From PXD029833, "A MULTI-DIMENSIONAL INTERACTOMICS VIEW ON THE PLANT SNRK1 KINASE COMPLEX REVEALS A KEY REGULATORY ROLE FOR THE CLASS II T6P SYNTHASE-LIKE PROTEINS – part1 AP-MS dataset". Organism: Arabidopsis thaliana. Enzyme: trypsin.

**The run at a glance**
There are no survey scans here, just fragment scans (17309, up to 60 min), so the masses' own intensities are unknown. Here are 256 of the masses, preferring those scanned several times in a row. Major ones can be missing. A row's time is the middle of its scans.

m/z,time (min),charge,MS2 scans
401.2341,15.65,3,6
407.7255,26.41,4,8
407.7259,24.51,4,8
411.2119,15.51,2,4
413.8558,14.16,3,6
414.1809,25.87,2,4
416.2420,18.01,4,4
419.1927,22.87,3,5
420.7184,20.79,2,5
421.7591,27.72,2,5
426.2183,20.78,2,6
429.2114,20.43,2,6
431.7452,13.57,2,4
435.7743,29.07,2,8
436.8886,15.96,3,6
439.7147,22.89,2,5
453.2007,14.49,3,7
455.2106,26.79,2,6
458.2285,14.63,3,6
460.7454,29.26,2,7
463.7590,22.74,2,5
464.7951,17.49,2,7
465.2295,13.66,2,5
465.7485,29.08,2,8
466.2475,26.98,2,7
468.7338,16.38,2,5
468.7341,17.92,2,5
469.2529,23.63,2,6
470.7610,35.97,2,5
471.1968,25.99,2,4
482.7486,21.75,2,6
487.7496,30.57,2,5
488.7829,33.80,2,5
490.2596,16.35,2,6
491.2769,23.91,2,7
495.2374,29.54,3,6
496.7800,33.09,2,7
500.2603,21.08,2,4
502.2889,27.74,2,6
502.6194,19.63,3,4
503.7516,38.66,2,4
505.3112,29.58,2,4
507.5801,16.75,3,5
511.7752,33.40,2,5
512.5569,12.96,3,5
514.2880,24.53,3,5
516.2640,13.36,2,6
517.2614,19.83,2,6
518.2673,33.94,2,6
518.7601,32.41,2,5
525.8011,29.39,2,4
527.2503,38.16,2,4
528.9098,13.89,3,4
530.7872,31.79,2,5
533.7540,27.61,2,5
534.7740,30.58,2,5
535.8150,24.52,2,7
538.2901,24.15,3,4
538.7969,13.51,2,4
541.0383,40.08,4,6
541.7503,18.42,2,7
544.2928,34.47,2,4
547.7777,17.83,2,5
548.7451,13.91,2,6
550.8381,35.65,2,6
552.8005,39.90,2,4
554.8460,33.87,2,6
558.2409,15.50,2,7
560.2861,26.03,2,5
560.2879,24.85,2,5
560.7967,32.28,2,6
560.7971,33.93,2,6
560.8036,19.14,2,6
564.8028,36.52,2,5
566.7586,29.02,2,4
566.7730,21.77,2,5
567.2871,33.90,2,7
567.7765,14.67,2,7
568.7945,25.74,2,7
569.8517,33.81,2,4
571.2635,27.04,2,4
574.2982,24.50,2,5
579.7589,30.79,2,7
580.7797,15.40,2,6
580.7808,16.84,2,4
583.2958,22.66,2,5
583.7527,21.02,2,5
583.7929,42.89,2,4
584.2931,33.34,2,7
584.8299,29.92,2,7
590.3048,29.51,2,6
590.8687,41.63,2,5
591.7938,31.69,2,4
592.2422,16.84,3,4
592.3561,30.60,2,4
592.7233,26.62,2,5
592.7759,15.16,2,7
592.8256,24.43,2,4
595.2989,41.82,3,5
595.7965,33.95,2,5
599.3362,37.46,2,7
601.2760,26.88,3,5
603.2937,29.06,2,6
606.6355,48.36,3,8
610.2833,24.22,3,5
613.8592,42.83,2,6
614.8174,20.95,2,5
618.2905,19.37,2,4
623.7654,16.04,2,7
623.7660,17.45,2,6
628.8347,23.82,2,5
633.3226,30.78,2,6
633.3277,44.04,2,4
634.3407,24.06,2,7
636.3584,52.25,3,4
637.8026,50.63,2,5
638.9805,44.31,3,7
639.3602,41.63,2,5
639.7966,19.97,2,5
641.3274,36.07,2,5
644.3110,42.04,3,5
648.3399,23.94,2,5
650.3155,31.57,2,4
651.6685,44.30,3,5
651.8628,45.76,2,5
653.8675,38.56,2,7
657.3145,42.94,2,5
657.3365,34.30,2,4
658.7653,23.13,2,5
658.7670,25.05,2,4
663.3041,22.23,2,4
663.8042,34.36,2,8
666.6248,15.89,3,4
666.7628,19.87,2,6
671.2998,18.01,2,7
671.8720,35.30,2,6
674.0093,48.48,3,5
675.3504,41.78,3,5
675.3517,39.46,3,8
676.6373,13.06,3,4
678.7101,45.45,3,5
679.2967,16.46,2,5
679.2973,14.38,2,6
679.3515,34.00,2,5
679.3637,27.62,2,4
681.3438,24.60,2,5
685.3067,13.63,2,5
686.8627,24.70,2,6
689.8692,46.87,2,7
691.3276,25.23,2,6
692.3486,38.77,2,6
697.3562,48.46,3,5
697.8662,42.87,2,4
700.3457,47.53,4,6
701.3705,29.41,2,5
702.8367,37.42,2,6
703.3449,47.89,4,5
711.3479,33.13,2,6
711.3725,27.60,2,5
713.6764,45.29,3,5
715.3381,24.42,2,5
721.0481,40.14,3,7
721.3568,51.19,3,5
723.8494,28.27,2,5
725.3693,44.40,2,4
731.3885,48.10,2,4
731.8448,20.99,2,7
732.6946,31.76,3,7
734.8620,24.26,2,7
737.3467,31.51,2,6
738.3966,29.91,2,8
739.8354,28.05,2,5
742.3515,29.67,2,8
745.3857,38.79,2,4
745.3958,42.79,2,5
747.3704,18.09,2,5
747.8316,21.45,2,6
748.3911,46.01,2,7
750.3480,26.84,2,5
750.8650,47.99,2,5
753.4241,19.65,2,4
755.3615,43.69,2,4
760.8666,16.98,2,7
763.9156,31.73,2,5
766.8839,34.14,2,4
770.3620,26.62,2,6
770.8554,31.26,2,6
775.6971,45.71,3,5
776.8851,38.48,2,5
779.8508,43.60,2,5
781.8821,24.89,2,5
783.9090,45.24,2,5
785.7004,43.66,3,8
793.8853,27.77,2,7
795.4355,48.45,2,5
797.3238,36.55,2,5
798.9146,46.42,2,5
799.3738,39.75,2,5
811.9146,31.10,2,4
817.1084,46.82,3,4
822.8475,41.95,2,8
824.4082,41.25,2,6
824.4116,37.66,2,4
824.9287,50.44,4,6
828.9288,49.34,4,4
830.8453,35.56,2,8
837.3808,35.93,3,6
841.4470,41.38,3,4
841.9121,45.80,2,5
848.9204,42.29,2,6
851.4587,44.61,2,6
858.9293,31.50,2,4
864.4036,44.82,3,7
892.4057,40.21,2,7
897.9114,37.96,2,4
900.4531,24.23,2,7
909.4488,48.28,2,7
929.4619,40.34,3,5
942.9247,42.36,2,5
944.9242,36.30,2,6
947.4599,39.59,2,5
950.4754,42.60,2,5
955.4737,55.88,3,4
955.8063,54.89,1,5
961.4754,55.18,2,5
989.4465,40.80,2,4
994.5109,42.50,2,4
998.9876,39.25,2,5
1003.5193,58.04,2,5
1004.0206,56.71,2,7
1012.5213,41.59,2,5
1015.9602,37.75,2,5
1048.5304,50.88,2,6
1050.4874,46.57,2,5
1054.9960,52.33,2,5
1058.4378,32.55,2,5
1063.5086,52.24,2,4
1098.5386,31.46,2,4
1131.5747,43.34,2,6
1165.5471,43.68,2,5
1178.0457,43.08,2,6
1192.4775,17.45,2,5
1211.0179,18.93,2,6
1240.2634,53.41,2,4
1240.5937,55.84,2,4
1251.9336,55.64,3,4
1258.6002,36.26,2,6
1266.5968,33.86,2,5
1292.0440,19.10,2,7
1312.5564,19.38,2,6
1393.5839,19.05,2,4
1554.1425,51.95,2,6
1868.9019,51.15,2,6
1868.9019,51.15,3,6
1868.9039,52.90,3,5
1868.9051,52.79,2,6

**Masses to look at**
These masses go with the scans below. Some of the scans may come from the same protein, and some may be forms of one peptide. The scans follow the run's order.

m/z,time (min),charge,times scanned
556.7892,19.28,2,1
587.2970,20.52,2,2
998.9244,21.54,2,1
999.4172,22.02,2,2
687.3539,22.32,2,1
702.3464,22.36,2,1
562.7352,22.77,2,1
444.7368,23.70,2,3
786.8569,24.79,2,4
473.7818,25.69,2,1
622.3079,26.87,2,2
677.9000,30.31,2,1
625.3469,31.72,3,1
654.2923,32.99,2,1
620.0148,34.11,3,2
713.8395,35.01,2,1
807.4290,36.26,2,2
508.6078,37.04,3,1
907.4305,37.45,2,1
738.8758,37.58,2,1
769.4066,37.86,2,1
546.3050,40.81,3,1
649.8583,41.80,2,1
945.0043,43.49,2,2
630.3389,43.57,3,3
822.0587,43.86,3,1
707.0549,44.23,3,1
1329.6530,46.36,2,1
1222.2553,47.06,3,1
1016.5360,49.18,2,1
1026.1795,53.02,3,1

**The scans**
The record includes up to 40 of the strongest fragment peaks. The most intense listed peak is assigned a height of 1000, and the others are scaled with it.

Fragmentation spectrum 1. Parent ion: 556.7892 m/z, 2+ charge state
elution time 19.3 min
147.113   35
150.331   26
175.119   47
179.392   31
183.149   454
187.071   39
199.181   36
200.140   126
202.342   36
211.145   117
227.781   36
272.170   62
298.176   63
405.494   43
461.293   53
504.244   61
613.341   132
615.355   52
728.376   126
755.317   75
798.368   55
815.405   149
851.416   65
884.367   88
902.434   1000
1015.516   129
Putative peptide: PISSDLNNPR
How sure: very strong, 99%
Identified fragments:
y1: 175.119
a2: 183.149
b2: 211.145
y2: 272.170
b3: 298.176
y5: 613.341
y6: 728.376
y7-NH3: 798.368
y7: 815.405
y8: 902.434
y9: 1015.516

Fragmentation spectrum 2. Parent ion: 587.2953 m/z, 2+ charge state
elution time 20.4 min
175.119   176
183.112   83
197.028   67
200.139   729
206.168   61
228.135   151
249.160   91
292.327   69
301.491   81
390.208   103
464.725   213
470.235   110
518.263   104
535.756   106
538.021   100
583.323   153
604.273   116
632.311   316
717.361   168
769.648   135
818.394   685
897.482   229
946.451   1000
Putative peptide: NIQWNQSQR
How sure: very strong, 99%
Identified fragments:
y1: 175.119
a2: 200.139
b2: 228.135
y3: 390.208
y7-H2O^2: 464.725
y4: 518.263
y5: 632.311
y6: 818.394
y7: 946.451

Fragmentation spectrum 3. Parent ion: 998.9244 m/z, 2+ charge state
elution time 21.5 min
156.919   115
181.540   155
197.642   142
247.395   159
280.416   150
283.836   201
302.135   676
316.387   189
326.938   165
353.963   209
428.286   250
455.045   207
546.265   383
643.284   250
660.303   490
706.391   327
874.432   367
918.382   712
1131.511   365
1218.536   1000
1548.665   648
Putative peptide: SDVFSDQSNVEENGNGNGK
How sure: strong, 90%
Identified fragments:
b3: 302.135
y6: 546.265
y7-NH3: 643.284
y7: 660.303
y9: 918.382
y11: 1131.511
y12: 1218.536
y15: 1548.665

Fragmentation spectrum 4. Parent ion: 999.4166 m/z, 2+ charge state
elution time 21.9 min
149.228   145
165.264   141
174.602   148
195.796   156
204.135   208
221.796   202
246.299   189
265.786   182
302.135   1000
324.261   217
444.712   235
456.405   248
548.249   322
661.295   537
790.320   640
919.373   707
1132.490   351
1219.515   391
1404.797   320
Relative to scan 3, this peptide measures about 0.98 Da heavier. The peaks in common include that scan's b3. Shifted by that mass: scan 3's y7 to 661.295, y9 to 919.373, y11 to 1132.490, y12 to 1219.515.
Putative peptide: SDVFSDQSNVEENGNGN[+0.9840]GK
How sure: weak, 55%
Other possibilities: SDVFSDQSNVEENGN[+0.9840]GNGK (very weak, 15%); SDVFSDQSNVEEN[+0.9840]GNGNGK (very weak, 15%)
The fragments leave the site open.
Identified fragments (top candidate):
y2: 204.135
b3: 302.135
y7: 661.295
y8: 790.320
y9: 919.373
y11: 1132.490
y12: 1219.515

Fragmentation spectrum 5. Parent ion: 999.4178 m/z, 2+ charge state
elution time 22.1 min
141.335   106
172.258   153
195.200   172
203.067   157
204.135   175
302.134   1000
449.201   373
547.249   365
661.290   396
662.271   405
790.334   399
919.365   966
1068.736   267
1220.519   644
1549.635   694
Relative to scan 3, this peptide measures about 0.99 Da heavier. Shared peaks include that scan's b3. Shifted by that mass: that scan's y6 to 547.249, y7 to 661.290, y9 to 919.365, y15 to 1549.635.
Putative peptide: SDVFSDQSNVEENGNGN[+0.9840]GK
How sure: weak, 60%
Other possibilities: SDVFSDQSNVEENGN[+0.9840]GNGK (very weak, 25%)
The fragments leave the site open.
Identified fragments (top candidate):
b2: 203.067
y2: 204.135
b3: 302.134
b4: 449.201
y6: 547.249
y7: 661.290
y8: 790.334
y9: 919.365
y15: 1549.635

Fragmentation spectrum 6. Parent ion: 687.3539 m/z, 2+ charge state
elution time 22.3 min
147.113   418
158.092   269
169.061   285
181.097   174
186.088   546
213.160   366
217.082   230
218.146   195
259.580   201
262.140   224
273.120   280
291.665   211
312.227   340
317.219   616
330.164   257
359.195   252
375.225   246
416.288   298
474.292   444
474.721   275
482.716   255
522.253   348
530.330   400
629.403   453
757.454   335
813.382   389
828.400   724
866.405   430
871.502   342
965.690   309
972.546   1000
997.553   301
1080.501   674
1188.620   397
Putative peptide: ANSETNQVNVGIK
How sure: very strong, 99%
Identified fragments:
y1: 147.113
a2: 158.092
b2-NH3: 169.061
b2: 186.088
int SE: 217.082
b3: 273.120
y3: 317.219
y4: 416.288
y5: 530.330
y6: 629.403
y7: 757.454
y8: 871.502
y9: 972.546
y11: 1188.620

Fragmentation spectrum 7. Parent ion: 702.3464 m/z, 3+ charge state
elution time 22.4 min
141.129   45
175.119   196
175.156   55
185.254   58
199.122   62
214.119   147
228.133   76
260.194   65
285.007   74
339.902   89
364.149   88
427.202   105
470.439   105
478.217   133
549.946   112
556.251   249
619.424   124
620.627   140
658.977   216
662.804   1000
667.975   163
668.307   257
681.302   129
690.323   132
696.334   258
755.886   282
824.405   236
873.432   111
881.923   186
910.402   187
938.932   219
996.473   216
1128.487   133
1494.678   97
Putative peptide: INNDHLENVTLREEHDR picked at isotope +1
How sure: strong, 90%
Identified fragments:
y1: 175.119
b2: 228.133
y3: 427.202
y4: 556.251
b6-NH3: 690.323
precursor-NH3^3: 696.334
y12^2: 755.886
y13^2: 824.405
y14^2: 881.923
y15^2: 938.932

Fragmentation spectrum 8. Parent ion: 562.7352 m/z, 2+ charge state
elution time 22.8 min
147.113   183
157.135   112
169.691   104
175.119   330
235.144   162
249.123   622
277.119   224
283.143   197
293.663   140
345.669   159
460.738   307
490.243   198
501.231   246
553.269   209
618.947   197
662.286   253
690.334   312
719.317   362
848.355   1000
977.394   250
Putative peptide: FEEGGDWER
How sure: very strong, 99%
Identified fragments:
y1: 175.119
a2: 249.123
b2: 277.119
y3: 490.243
y5: 662.286
y6: 719.317
y7: 848.355
y8: 977.394

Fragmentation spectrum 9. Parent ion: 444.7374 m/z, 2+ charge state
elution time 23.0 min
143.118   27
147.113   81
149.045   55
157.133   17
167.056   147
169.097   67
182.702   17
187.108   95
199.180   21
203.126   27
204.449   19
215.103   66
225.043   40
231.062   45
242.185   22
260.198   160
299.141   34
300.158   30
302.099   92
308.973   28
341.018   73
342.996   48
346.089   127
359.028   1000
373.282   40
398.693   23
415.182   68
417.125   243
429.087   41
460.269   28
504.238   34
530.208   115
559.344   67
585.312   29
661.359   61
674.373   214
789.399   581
Putative peptide: VDDDAILK
How sure: very strong, 99%
Identified fragments:
y1: 147.113
a2: 187.108
b2: 215.103
y2-H2O: 242.185
y2: 260.198
int DAI: 300.158
int DDA: 302.099
int DDD: 346.089
y3: 373.282
int DDAI: 415.182
int DDDA: 417.125
y5: 559.344
y6: 674.373
y7: 789.399

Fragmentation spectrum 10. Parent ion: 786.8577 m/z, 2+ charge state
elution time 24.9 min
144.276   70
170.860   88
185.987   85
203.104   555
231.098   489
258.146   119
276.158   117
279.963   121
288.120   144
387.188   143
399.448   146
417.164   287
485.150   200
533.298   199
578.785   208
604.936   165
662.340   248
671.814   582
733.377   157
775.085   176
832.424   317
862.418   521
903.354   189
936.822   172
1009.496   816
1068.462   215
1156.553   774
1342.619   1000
Putative peptide: TEGEFFEAEKEEK
How sure: very strong, 99%
Identified fragments:
a2: 203.104
b2: 231.098
y2-H2O: 258.146
y2: 276.158
b3: 288.120
y3-H2O: 387.188
b4: 417.164
y4: 533.298
y9^2: 578.785
y5: 662.340
y11^2: 671.814
y6: 733.377
y7: 862.418
y8: 1009.496
y9: 1156.553
y11: 1342.619

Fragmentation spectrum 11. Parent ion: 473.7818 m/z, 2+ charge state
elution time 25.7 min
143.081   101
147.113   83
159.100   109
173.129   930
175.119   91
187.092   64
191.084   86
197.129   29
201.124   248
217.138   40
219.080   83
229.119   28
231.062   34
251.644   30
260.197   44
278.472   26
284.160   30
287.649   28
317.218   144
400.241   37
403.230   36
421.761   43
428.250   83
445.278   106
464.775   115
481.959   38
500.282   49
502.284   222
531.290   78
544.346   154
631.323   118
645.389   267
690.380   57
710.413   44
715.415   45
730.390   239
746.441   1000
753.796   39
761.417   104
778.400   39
Putative peptide: SLTTVQGLK
How sure: very strong, 99%
Identified fragments:
y1: 147.113
a2: 173.129
b2: 201.124
y2: 260.197
b3-H2O: 284.160
y3: 317.218
y4-NH3: 428.250
y4: 445.278
precursor-H2O^2: 464.775
b5: 502.284
y5: 544.346
y6: 645.389
y7: 746.441

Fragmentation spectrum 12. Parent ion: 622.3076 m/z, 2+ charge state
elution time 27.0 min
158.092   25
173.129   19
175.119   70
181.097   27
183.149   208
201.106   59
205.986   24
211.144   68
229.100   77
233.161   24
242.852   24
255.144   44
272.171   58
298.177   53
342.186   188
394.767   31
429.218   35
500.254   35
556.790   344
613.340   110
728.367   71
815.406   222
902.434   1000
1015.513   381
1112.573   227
Compared with scan 1, this peptide measures about 131.04 Da heavier. The peaks in common include that scan's y1, y2, y5, y6, y7, y8 and y9. Shifted by that mass: scan 1's b2 to 342.186 (b3 here), b3 to 429.218 (b4 here).
Putative peptide: MPISSDLNNPR
How sure: very strong, 99%
Identified fragments:
y1-NH3: 158.092
y1: 175.119
int PI-CO: 183.149
a2: 201.106
int PI: 211.144
b2: 229.100
y2-NH3: 255.144
y2: 272.171
int PIS: 298.177
b3: 342.186
b4: 429.218
y4: 500.254
y10^2: 556.790
y5: 613.340
y6: 728.367
y7: 815.406
y8: 902.434
y9: 1015.513
y10: 1112.573

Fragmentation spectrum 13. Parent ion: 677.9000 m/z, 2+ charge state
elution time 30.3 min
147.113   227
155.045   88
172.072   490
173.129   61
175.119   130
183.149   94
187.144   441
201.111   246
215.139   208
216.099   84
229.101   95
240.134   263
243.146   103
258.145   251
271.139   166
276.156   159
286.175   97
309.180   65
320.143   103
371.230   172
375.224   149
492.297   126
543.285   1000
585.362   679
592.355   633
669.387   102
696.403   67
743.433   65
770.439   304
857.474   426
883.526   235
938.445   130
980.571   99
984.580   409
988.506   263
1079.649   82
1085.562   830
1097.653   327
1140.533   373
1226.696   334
Putative peptide: KELTGLQPIVEK
How sure: very strong, 99%
Identified fragments:
y1: 147.113
b2-H2O: 240.134
b2: 258.145
y2: 276.156
b3: 371.230
y3: 375.224
y5: 585.362
precursor-NH3^2: 669.387
b7: 770.439
y8: 883.526
b9: 980.571
y9: 984.580
b10: 1079.649
y10: 1097.653
y11: 1226.696

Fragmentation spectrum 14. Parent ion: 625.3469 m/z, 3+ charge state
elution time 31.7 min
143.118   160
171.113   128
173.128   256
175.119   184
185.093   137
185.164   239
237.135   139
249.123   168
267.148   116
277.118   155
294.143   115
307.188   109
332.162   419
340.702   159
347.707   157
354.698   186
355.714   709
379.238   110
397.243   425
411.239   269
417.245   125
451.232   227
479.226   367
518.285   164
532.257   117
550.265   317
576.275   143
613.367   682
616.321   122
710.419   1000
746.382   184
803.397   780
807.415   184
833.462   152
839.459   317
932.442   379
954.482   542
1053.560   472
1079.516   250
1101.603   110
Putative peptide: VHKPM[+15.9949]VIVDEPPVIER
How sure: very strong, 99%
Identified fragments:
y1: 175.119
b2: 237.135
y5^2: 307.188
b6^2: 354.698
y6^2: 355.714
b7^2: 411.239
y3: 417.245
b9^2: 518.285
y5: 613.367
y6: 710.419
y7: 839.459
y8: 954.482
y9: 1053.560
Another precursor seems to contribute: GIFEGGLESANR [z=2] - b2 171.113, y5 576.275, y7 746.382, b8 803.397, y9 932.442, y10 1079.516

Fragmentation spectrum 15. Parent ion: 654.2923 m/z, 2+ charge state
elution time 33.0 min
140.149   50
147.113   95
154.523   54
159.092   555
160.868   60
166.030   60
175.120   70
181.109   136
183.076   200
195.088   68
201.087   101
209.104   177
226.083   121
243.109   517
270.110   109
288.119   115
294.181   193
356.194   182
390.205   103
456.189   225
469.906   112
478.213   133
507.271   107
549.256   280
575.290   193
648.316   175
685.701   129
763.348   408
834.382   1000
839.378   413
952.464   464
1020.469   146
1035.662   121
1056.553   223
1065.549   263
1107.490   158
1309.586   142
Putative peptide: [+42.0106]-SASWADVADSEK
How sure: very strong, 99%
Identified fragments:
y1: 147.113
imm. W: 159.092
b2-H2O: 183.076
b2: 201.087
b3-H2O: 270.110
b3: 288.119
b4-H2O: 456.189
y4: 478.213
y5: 549.256
y6: 648.316
y7: 763.348
y8: 834.382
y9: 1020.469
y10: 1107.490

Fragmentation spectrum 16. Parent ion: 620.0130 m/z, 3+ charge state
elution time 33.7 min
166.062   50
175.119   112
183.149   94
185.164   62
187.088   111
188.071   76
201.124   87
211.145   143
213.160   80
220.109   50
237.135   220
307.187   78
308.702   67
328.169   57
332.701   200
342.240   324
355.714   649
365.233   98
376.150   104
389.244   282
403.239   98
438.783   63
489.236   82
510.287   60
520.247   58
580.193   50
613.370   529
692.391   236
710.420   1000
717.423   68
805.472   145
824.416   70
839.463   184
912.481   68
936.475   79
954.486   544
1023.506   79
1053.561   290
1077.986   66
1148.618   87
Relative to scan 14, the neutral mass is about 16.00 Da lighter. The peaks in common include scan 14's y1, y5, y5^2, y6, y6^2, y7, y8 and y9. Shifted by that mass, divided by the ion's charge: scan 14's b7^2 to 403.239, b9^2 to 510.287.
Putative peptide: VHKPMVIVDEPPVIER
How sure: very strong, 99%
Identified fragments:
y1: 175.119
int VI-CO: 185.164
int VI: 213.160
b2: 237.135
y5^2: 307.187
int PMV: 328.169
y6^2: 355.714
b3: 365.233
b7^2: 403.239
b9^2: 510.287
y5: 613.370
b6: 692.391
y6: 710.420
b7: 805.472
y7: 839.463
y8-H2O: 936.475
y8: 954.486
y9: 1053.561
b10: 1148.618

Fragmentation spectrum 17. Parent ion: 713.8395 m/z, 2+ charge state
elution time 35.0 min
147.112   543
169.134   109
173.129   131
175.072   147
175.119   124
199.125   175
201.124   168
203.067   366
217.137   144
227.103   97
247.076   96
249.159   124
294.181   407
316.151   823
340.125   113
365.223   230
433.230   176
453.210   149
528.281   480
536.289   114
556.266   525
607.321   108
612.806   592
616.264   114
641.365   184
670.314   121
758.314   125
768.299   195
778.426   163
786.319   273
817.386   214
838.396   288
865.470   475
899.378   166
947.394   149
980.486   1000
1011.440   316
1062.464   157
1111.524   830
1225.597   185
Putative peptide: SDLMDSHIYAFK
How sure: very strong, 99%
Identified fragments:
y1: 147.112
a2: 175.072
b2: 203.067
int MD: 247.076
y2: 294.181
b3: 316.151
int DSH: 340.125
y3: 365.223
y7^2: 433.230
int DSHI: 453.210
y4: 528.281
y9^2: 556.266
y10^2: 612.806
y5: 641.365
y11^2: 670.314
a7: 758.314
b7-H2O: 768.299
y6: 778.426
b7: 786.319
y7: 865.470
b8: 899.378
y8: 980.486
b9: 1062.464
y9: 1111.524

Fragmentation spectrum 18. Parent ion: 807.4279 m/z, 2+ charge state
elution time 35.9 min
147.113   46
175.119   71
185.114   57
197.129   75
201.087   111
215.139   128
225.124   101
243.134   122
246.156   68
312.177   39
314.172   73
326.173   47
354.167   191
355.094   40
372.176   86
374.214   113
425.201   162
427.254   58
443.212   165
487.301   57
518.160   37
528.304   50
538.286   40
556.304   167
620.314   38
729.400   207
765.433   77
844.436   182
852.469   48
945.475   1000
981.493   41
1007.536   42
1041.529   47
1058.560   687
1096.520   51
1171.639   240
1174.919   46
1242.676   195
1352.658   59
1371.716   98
Putative peptide: ELEALITDNQIQAR
How sure: very strong, 99%
Identified fragments:
y1: 175.119
int EA: 201.087
a2: 215.139
b2-H2O: 225.124
b2: 243.134
y2: 246.156
int LEA: 314.172
b3-H2O: 354.167
b3: 372.176
y3: 374.214
b4-H2O: 425.201
int LEAL: 427.254
b4: 443.212
y4: 487.301
a5: 528.304
b5-H2O: 538.286
b5: 556.304
y6: 729.400
y7: 844.436
y8: 945.475
b9-H2O: 981.493
y9-NH3: 1041.529
y9: 1058.560
y10: 1171.639
y11: 1242.676
y12: 1371.716

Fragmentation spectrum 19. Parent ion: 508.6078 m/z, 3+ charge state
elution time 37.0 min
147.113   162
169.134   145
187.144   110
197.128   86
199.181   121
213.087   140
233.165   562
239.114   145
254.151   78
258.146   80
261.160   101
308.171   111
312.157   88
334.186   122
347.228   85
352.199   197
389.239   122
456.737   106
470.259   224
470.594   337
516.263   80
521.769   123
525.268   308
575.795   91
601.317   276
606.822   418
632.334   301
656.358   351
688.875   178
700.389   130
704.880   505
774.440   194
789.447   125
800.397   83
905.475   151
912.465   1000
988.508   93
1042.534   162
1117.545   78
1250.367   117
Putative peptide: FLLTHPDVPDIEK
How sure: very strong, 99%
Identified fragments:
y1: 147.113
int VP-CO: 169.134
int VP: 197.128
int PD: 213.087
a2: 233.165
int TH: 239.114
y2-H2O: 258.146
b2: 261.160
int PDV: 312.157
int LTH-H2O: 334.186
int LTH: 352.199
y3: 389.239
y8^2: 456.737
y9-H2O^2: 516.263
y9^2: 525.268
y10^2: 575.795
y5: 601.317
y11^2: 632.334
y12^2: 688.875
y6: 700.389
y8: 912.465

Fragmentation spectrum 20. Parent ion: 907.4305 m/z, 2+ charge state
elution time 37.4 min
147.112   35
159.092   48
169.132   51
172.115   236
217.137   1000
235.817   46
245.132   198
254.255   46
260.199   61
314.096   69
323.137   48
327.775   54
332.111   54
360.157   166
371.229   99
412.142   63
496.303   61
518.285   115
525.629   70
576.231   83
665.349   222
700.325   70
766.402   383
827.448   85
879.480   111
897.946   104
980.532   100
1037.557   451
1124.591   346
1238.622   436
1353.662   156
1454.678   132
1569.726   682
Putative peptide: MIDTDNSGTITFEELK
How sure: very strong, 99%
Identified fragments:
y1: 147.112
a2: 217.137
b2: 245.132
y2: 260.199
int DTD-H2O: 314.096
int DTD: 332.111
b3: 360.157
y3-H2O: 371.229
y4: 518.285
b5: 576.231
y5: 665.349
y6: 766.402
y7: 879.480
y8: 980.532
y9: 1037.557
y10: 1124.591
y11: 1238.622
y12: 1353.662
y13: 1454.678
y14: 1569.726

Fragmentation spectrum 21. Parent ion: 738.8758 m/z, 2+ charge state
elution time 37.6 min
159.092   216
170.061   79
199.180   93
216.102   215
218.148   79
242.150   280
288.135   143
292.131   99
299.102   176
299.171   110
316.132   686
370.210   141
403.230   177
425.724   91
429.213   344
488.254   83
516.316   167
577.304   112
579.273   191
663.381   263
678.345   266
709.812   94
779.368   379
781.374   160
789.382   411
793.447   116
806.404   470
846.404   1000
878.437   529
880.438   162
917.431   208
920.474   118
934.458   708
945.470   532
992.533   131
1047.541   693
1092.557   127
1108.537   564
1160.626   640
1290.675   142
Putative peptide: no peptide assigned
Seems to contain ions of: WELLQQVDTSTR [z=2] - b2 316.132, b3 429.213, y5 579.273, y6 678.345, y7 806.404, y8 934.458, y9 1047.541, y10 1160.626

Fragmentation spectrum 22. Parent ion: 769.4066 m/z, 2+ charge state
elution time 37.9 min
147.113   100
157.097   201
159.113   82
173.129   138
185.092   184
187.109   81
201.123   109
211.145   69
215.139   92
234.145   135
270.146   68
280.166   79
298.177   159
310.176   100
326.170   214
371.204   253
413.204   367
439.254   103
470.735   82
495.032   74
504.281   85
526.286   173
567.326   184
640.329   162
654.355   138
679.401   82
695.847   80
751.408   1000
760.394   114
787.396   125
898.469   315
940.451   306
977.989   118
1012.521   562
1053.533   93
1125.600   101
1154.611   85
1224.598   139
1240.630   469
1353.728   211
Putative peptide: SPLDLNFPSPVHSK
How sure: very strong, 99%
Identified fragments:
y1: 147.113
a2: 157.097
b2: 185.092
int PL: 211.145
y2: 234.145
b3-H2O: 280.166
b3: 298.177
int PLD: 326.170
y3: 371.204
b4: 413.204
int PLDL: 439.254
b5: 526.286
y5: 567.326
b6: 640.329
y6: 654.355
y7: 751.408
precursor-H2O^2: 760.394
b7: 787.396
y8: 898.469
y9: 1012.521
y10: 1125.600
y11: 1240.630
y12: 1353.728

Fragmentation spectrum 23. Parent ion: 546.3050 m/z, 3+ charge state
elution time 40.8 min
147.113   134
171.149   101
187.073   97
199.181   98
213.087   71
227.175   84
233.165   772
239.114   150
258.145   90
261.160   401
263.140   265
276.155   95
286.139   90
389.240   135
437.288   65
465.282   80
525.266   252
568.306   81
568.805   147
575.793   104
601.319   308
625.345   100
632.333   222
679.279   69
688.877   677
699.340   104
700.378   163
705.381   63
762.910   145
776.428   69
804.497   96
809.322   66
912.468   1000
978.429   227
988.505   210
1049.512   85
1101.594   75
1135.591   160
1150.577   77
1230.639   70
Relative to scan 19, this peptide measures about 113.09 Da heavier. The peaks in common include that scan's y1, y3, y5, y8, y9^2, y10^2, y11^2 and y12^2.
Putative peptide: LFLLTHPDVPDIEK
How sure: very strong, 99%
Identified fragments:
y1: 147.113
int LL-CO: 199.181
int PD: 213.087
int LL: 227.175
a2: 233.165
int TH: 239.114
y2-H2O: 258.145
b2: 261.160
y2: 276.155
y3: 389.240
int LLTH: 465.282
y9^2: 525.266
y10^2: 575.793
y5: 601.319
y11^2: 632.333
y12^2: 688.877
y8: 912.468
y10: 1150.577

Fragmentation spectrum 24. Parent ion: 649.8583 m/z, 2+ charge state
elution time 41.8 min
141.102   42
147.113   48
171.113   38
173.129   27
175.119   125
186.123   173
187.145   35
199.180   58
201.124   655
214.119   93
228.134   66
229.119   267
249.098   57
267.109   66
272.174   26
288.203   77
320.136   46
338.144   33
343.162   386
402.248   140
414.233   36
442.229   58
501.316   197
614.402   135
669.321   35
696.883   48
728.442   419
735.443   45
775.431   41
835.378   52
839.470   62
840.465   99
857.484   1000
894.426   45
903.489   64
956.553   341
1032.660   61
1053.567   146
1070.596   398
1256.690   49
Putative peptide: DINVENLVNLR
How sure: very strong, 99%
Identified fragments:
y1: 175.119
int NV-CO: 186.123
a2: 201.124
int NV: 214.119
int IN: 228.134
b2: 229.119
y2: 288.203
b3: 343.162
y3: 402.248
a4: 414.233
b4: 442.229
y4: 501.316
y5: 614.402
y6: 728.442
y7-H2O: 839.470
y7-NH3: 840.465
y7: 857.484
y8: 956.553
y9-NH3: 1053.567
y9: 1070.596

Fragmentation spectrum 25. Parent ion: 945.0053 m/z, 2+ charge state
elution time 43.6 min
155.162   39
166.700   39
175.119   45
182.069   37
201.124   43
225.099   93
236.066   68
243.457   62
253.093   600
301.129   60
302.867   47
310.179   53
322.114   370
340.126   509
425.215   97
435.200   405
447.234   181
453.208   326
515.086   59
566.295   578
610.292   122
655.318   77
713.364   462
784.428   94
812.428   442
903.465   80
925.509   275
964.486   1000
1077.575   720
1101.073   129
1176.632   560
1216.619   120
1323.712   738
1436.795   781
Putative peptide: DHSILFVLPSGIYHYK
How sure: very strong, 99%
Identified fragments:
int SI: 201.124
a2: 225.099
b2: 253.093
int YH: 301.129
y2: 310.179
b3-H2O: 322.114
b3: 340.126
a4: 425.215
b4-H2O: 435.200
y3: 447.234
b4: 453.208
b5: 566.295
y4: 610.292
int PSGIYH: 655.318
b6: 713.364
b7: 812.428
b8: 925.509
y8: 964.486
y9: 1077.575
y10: 1176.632
y11: 1323.712
y12: 1436.795

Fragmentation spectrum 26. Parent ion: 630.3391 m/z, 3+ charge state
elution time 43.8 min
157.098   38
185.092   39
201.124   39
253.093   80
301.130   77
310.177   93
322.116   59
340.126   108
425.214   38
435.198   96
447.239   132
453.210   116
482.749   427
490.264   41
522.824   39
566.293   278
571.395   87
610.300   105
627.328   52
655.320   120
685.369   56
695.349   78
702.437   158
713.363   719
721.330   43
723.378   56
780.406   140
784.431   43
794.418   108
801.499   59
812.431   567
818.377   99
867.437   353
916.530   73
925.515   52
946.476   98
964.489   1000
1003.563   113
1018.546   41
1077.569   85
Same neutral mass as scan 25, at another charge and at about the same time. The peaks in common include scan 25's b6, b7, b8, y2, y3, y4, y8 and y9.
Putative peptide: DHSILFVLPSGIYHYK
How sure: very strong, 99%
Identified fragments:
int PS-CO: 157.098
int PS: 185.092
int SI: 201.124
b2: 253.093
int YH: 301.130
y2: 310.177
b3-H2O: 322.116
b3: 340.126
y7-H2O^2: 425.214
b4-H2O: 435.198
y3: 447.239
b4: 453.210
y8^2: 482.749
b5: 566.293
y4: 610.300
int PSGIYH: 655.320
a6: 685.369
b6-H2O: 695.349
b6: 713.363
y5: 723.378
y6: 780.406
a7: 784.431
b7-H2O: 794.418
b7: 812.431
y7: 867.437
b8: 925.515
y8-H2O: 946.476
y8: 964.489
y9: 1077.569

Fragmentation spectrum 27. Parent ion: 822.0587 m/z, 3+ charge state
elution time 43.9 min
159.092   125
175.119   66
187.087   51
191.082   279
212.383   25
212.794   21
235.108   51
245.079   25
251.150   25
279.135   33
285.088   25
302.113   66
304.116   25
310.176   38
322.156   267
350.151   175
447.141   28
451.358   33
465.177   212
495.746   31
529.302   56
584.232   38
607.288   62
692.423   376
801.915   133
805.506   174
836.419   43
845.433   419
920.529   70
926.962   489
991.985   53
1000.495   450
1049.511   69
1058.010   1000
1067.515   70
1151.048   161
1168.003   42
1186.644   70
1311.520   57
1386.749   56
Putative peptide: YWDFYSSESLEHDLPGHLLR
How sure: very strong, 99%
Identified fragments:
imm. W: 159.092
y1: 175.119
int HL: 251.150
int WD: 302.113
int SSE: 304.116
a2: 322.156
b2: 350.151
b3: 465.177
y9^2: 529.302
y6: 692.423
y14^2: 801.915
y7: 805.506
y15-H2O^2: 836.419
y15^2: 845.433
y8: 920.529
y16^2: 926.962
y17-NH3^2: 991.985
y17^2: 1000.495
y18-NH3^2: 1049.511
y18^2: 1058.010
y19^2: 1151.048
y10: 1186.644
y12: 1386.749

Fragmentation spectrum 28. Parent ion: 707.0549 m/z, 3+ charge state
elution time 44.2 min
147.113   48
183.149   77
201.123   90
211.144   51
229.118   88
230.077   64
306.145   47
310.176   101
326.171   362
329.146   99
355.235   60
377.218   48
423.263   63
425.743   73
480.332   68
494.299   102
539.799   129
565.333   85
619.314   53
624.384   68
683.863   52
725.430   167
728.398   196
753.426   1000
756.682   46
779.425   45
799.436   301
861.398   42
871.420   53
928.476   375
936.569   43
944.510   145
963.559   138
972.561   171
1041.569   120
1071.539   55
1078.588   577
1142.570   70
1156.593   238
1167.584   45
Putative peptide: RPIISGEPLDIEAYAALYK
How sure: very strong, 99%
Identified fragments:
y1: 147.113
int PI-CO: 183.149
int IS: 201.123
int PI: 211.144
int LD: 229.118
int AYA: 306.145
y2: 310.176
int PLD: 326.171
b7^2: 377.218
y3: 423.263
b8^2: 425.743
b4: 480.332
y4: 494.299
b10^2: 539.799
y5: 565.333
b6: 624.384
y12^2: 683.863
a7: 725.430
y6: 728.398
b7: 753.426
y7: 799.436
y8: 928.476
b9: 963.559
y9: 1041.569
b10: 1078.588
y10: 1156.593

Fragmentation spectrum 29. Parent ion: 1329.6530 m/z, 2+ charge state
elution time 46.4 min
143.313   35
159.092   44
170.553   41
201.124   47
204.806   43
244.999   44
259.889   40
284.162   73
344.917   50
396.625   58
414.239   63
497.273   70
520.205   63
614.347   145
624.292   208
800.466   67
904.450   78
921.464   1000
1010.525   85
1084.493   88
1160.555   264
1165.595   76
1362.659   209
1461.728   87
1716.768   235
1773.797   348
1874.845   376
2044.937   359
Putative peptide: TSLVNVVATGGYSEDMIPTVGFNMR
How sure: strong, 90%
Identified fragments:
int SL: 201.124
b3-H2O: 284.162
b5-H2O: 497.273
b6: 614.347
y5: 624.292
y8-NH3: 904.450
y8: 921.464
y10: 1165.595
y15: 1716.768
y16: 1773.797
y17: 1874.845
y19: 2044.937

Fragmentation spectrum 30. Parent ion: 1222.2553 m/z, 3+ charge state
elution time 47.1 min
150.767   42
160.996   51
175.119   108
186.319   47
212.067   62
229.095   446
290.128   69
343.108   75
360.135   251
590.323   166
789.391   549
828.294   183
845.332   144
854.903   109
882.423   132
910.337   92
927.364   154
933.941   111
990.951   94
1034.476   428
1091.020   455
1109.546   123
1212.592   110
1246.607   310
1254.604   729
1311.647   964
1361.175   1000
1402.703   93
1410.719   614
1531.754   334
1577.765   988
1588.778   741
Putative peptide: NNMQNNEVVLSQILSNASMPSFHQVYESGLGTR
How sure: very strong, 99%
Identified fragments:
y1: 175.119
b2-NH3: 212.067
b2: 229.095
b3-NH3: 343.108
b3: 360.135
y6: 590.323
y14^2: 789.391
b7-NH3: 828.294
b7: 845.332
y15^2: 854.903
y8: 882.423
b8-NH3: 927.364
y17^2: 933.941
y18^2: 990.951
y19^2: 1034.476
y20^2: 1091.020
y10: 1109.546
y11: 1246.607
y24^2: 1311.647
y25^2: 1361.175
y26^2: 1410.719
y14: 1577.765

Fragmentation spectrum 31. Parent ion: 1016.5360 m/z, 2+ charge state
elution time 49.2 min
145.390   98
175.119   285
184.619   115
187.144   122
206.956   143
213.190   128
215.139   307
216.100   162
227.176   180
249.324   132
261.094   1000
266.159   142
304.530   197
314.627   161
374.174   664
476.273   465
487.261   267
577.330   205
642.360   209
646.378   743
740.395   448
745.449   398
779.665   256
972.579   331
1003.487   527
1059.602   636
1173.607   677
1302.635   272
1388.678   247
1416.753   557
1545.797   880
Putative peptide: MELLEDELSNIVGLSELK
How sure: very strong, 99%
Identified fragments:
int LL: 227.176
b2: 261.094
b3: 374.174
y4: 476.273
b4: 487.261
y12-H2O^2: 642.360
y6: 646.378
y7: 745.449
y9: 972.579
y10: 1059.602
y13: 1416.753
y14: 1545.797

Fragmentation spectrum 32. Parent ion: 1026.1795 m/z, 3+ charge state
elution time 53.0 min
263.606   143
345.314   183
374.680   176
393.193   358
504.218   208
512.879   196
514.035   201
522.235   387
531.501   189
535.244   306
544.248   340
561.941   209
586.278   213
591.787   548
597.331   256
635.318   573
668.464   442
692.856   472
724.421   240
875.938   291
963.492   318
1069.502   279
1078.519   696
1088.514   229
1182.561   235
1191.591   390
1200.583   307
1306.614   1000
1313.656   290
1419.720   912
Putative peptide: SHGMAPLYETLIASSVLDLDQSLLESMR
How sure: strong, 90%
Identified fragments:
y3: 393.193
y4-H2O: 504.218
y4: 522.235
b10-H2O^2: 535.244
b10^2: 544.248
b11-H2O^2: 591.787
y5: 635.318
b13^2: 692.856
y8: 963.492
y9: 1078.519
b11-H2O: 1182.561
y10: 1191.591
b11: 1200.583
y11: 1306.614
b12: 1313.656
y12: 1419.720

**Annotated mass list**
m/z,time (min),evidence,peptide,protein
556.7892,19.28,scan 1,PISSDLNNPR,RHM1 (or a close relative)
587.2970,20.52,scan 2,NIQWNQSQR,KINB1
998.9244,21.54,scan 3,SDVFSDQSNVEENGNGNGK,Translation initiation factor eIF2B subunit gamma (Q1G3F7)
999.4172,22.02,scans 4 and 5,SDVFSDQSNVEENGNGN[+0.9840]GK (site uncertain),Translation initiation factor eIF2B subunit gamma (Q1G3F7)
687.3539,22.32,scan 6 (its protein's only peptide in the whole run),ANSETNQVNVGIK,K Homology domain-containing protein (A0A384KSP6) (rests on one peptide)
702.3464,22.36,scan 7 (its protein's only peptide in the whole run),INNDHLENVTLREEHDR picked at isotope +1,HDG6 (rests on one peptide)
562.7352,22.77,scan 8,FEEGGDWER,RPN7
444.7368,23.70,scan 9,VDDDAILK,Chaperone DnaJ-domain superfamily protein (Q9C580)
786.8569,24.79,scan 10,TEGEFFEAEKEEK,RPL6C (or a close relative)
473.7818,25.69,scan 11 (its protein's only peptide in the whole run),SLTTVQGLK,At4g27130 (or a close relative) (rests on one peptide)
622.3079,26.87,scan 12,MPISSDLNNPR,RHM1 (or a close relative)
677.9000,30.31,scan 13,KELTGLQPIVEK,TIC110
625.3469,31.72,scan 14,VHKPM[+15.9949]VIVDEPPVIER,a variant or close relative of FLZ13
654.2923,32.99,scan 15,[+42.0106]-SASWADVADSEK,RH11
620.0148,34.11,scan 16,VHKPMVIVDEPPVIER,a variant or close relative of FLZ13
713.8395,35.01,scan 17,SDLMDSHIYAFK,Translation initiation factor eIF2B subunit gamma (Q1G3F7)
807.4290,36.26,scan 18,ELEALITDNQIQAR,CSN1
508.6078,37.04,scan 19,FLLTHPDVPDIEK,RPN7
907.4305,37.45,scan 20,MIDTDNSGTITFEELK,CPK11 (or a close relative)
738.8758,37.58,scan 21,unknown,-
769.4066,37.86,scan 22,SPLDLNFPSPVHSK,FLZ13
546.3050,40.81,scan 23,LFLLTHPDVPDIEK,RPN7
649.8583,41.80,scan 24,DINVENLVNLR,a variant or close relative of TIC110
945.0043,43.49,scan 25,DHSILFVLPSGIYHYK,KINB1
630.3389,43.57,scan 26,DHSILFVLPSGIYHYK,KINB1
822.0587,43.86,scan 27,YWDFYSSESLEHDLPGHLLR,PLDALPHA1
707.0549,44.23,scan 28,RPIISGEPLDIEAYAALYK,CSN1
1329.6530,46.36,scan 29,TSLVNVVATGGYSEDMIPTVGFNMR,ARL8A (or a close relative)
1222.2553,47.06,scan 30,NNMQNNEVVLSQILSNASMPSFHQVYESGLGTR,Translation initiation factor eIF2B subunit gamma (Q1G3F7)
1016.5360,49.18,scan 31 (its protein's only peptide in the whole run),MELLEDELSNIVGLSELK,AAA-type ATPase family protein / ankyrin repeat family protein (Q9C5C7) (rests on one peptide)
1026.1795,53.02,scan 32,SHGMAPLYETLIASSVLDLDQSLLESMR,RPN7

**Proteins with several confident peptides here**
- Scans 1 and 12: 2 peptides of Trifunctional UDP-glucose 4,6-dehydratase/UDP-4-keto-6-deoxy-D-glucose 3,5-epimerase/UDP-4-keto-L-rhamnose-reductase RHM1 (RHM1, Q9SYM5). These scans cover residues 540-550 of its 669 residues. Each could also come from a close relative.
- Scans 2, 25 and 26: 2 peptides of SNF1-related protein kinase regulatory subunit beta-1 (KINB1, Q84VQ1). These scans cover residues 82-90 and 134-149 of its 283 residues.
- Scans 3, 4, 5, 17 and 30: 3 peptides of Translation initiation factor eIF2B subunit gamma (At5g19485, Q1G3F7). These scans cover residues 205-216 and 248-299 of its 456 residues.
- Scans 8, 19, 23 and 32: 4 peptides of 26S proteasome non-ATPase regulatory subunit 6 homolog (RPN7, Q93Y35). These scans cover residues 19-32, 45-72 and 166-174 of its 387 residues.
- Scans 13 and 24: 2 peptides of Protein TIC110, chloroplastic (TIC110, Q8LPR9) or of its close relatives.
- Scans 14, 16 and 22: 2 peptides of FCS-Like Zinc finger 13 (FLZ13, Q8GRN0) or of its close relatives.
- Scans 18 and 28: 2 peptides of COP9 signalosome complex subunit 1 (CSN1, P45432). These scans cover residues 26-44 and 372-385 of its 441 residues.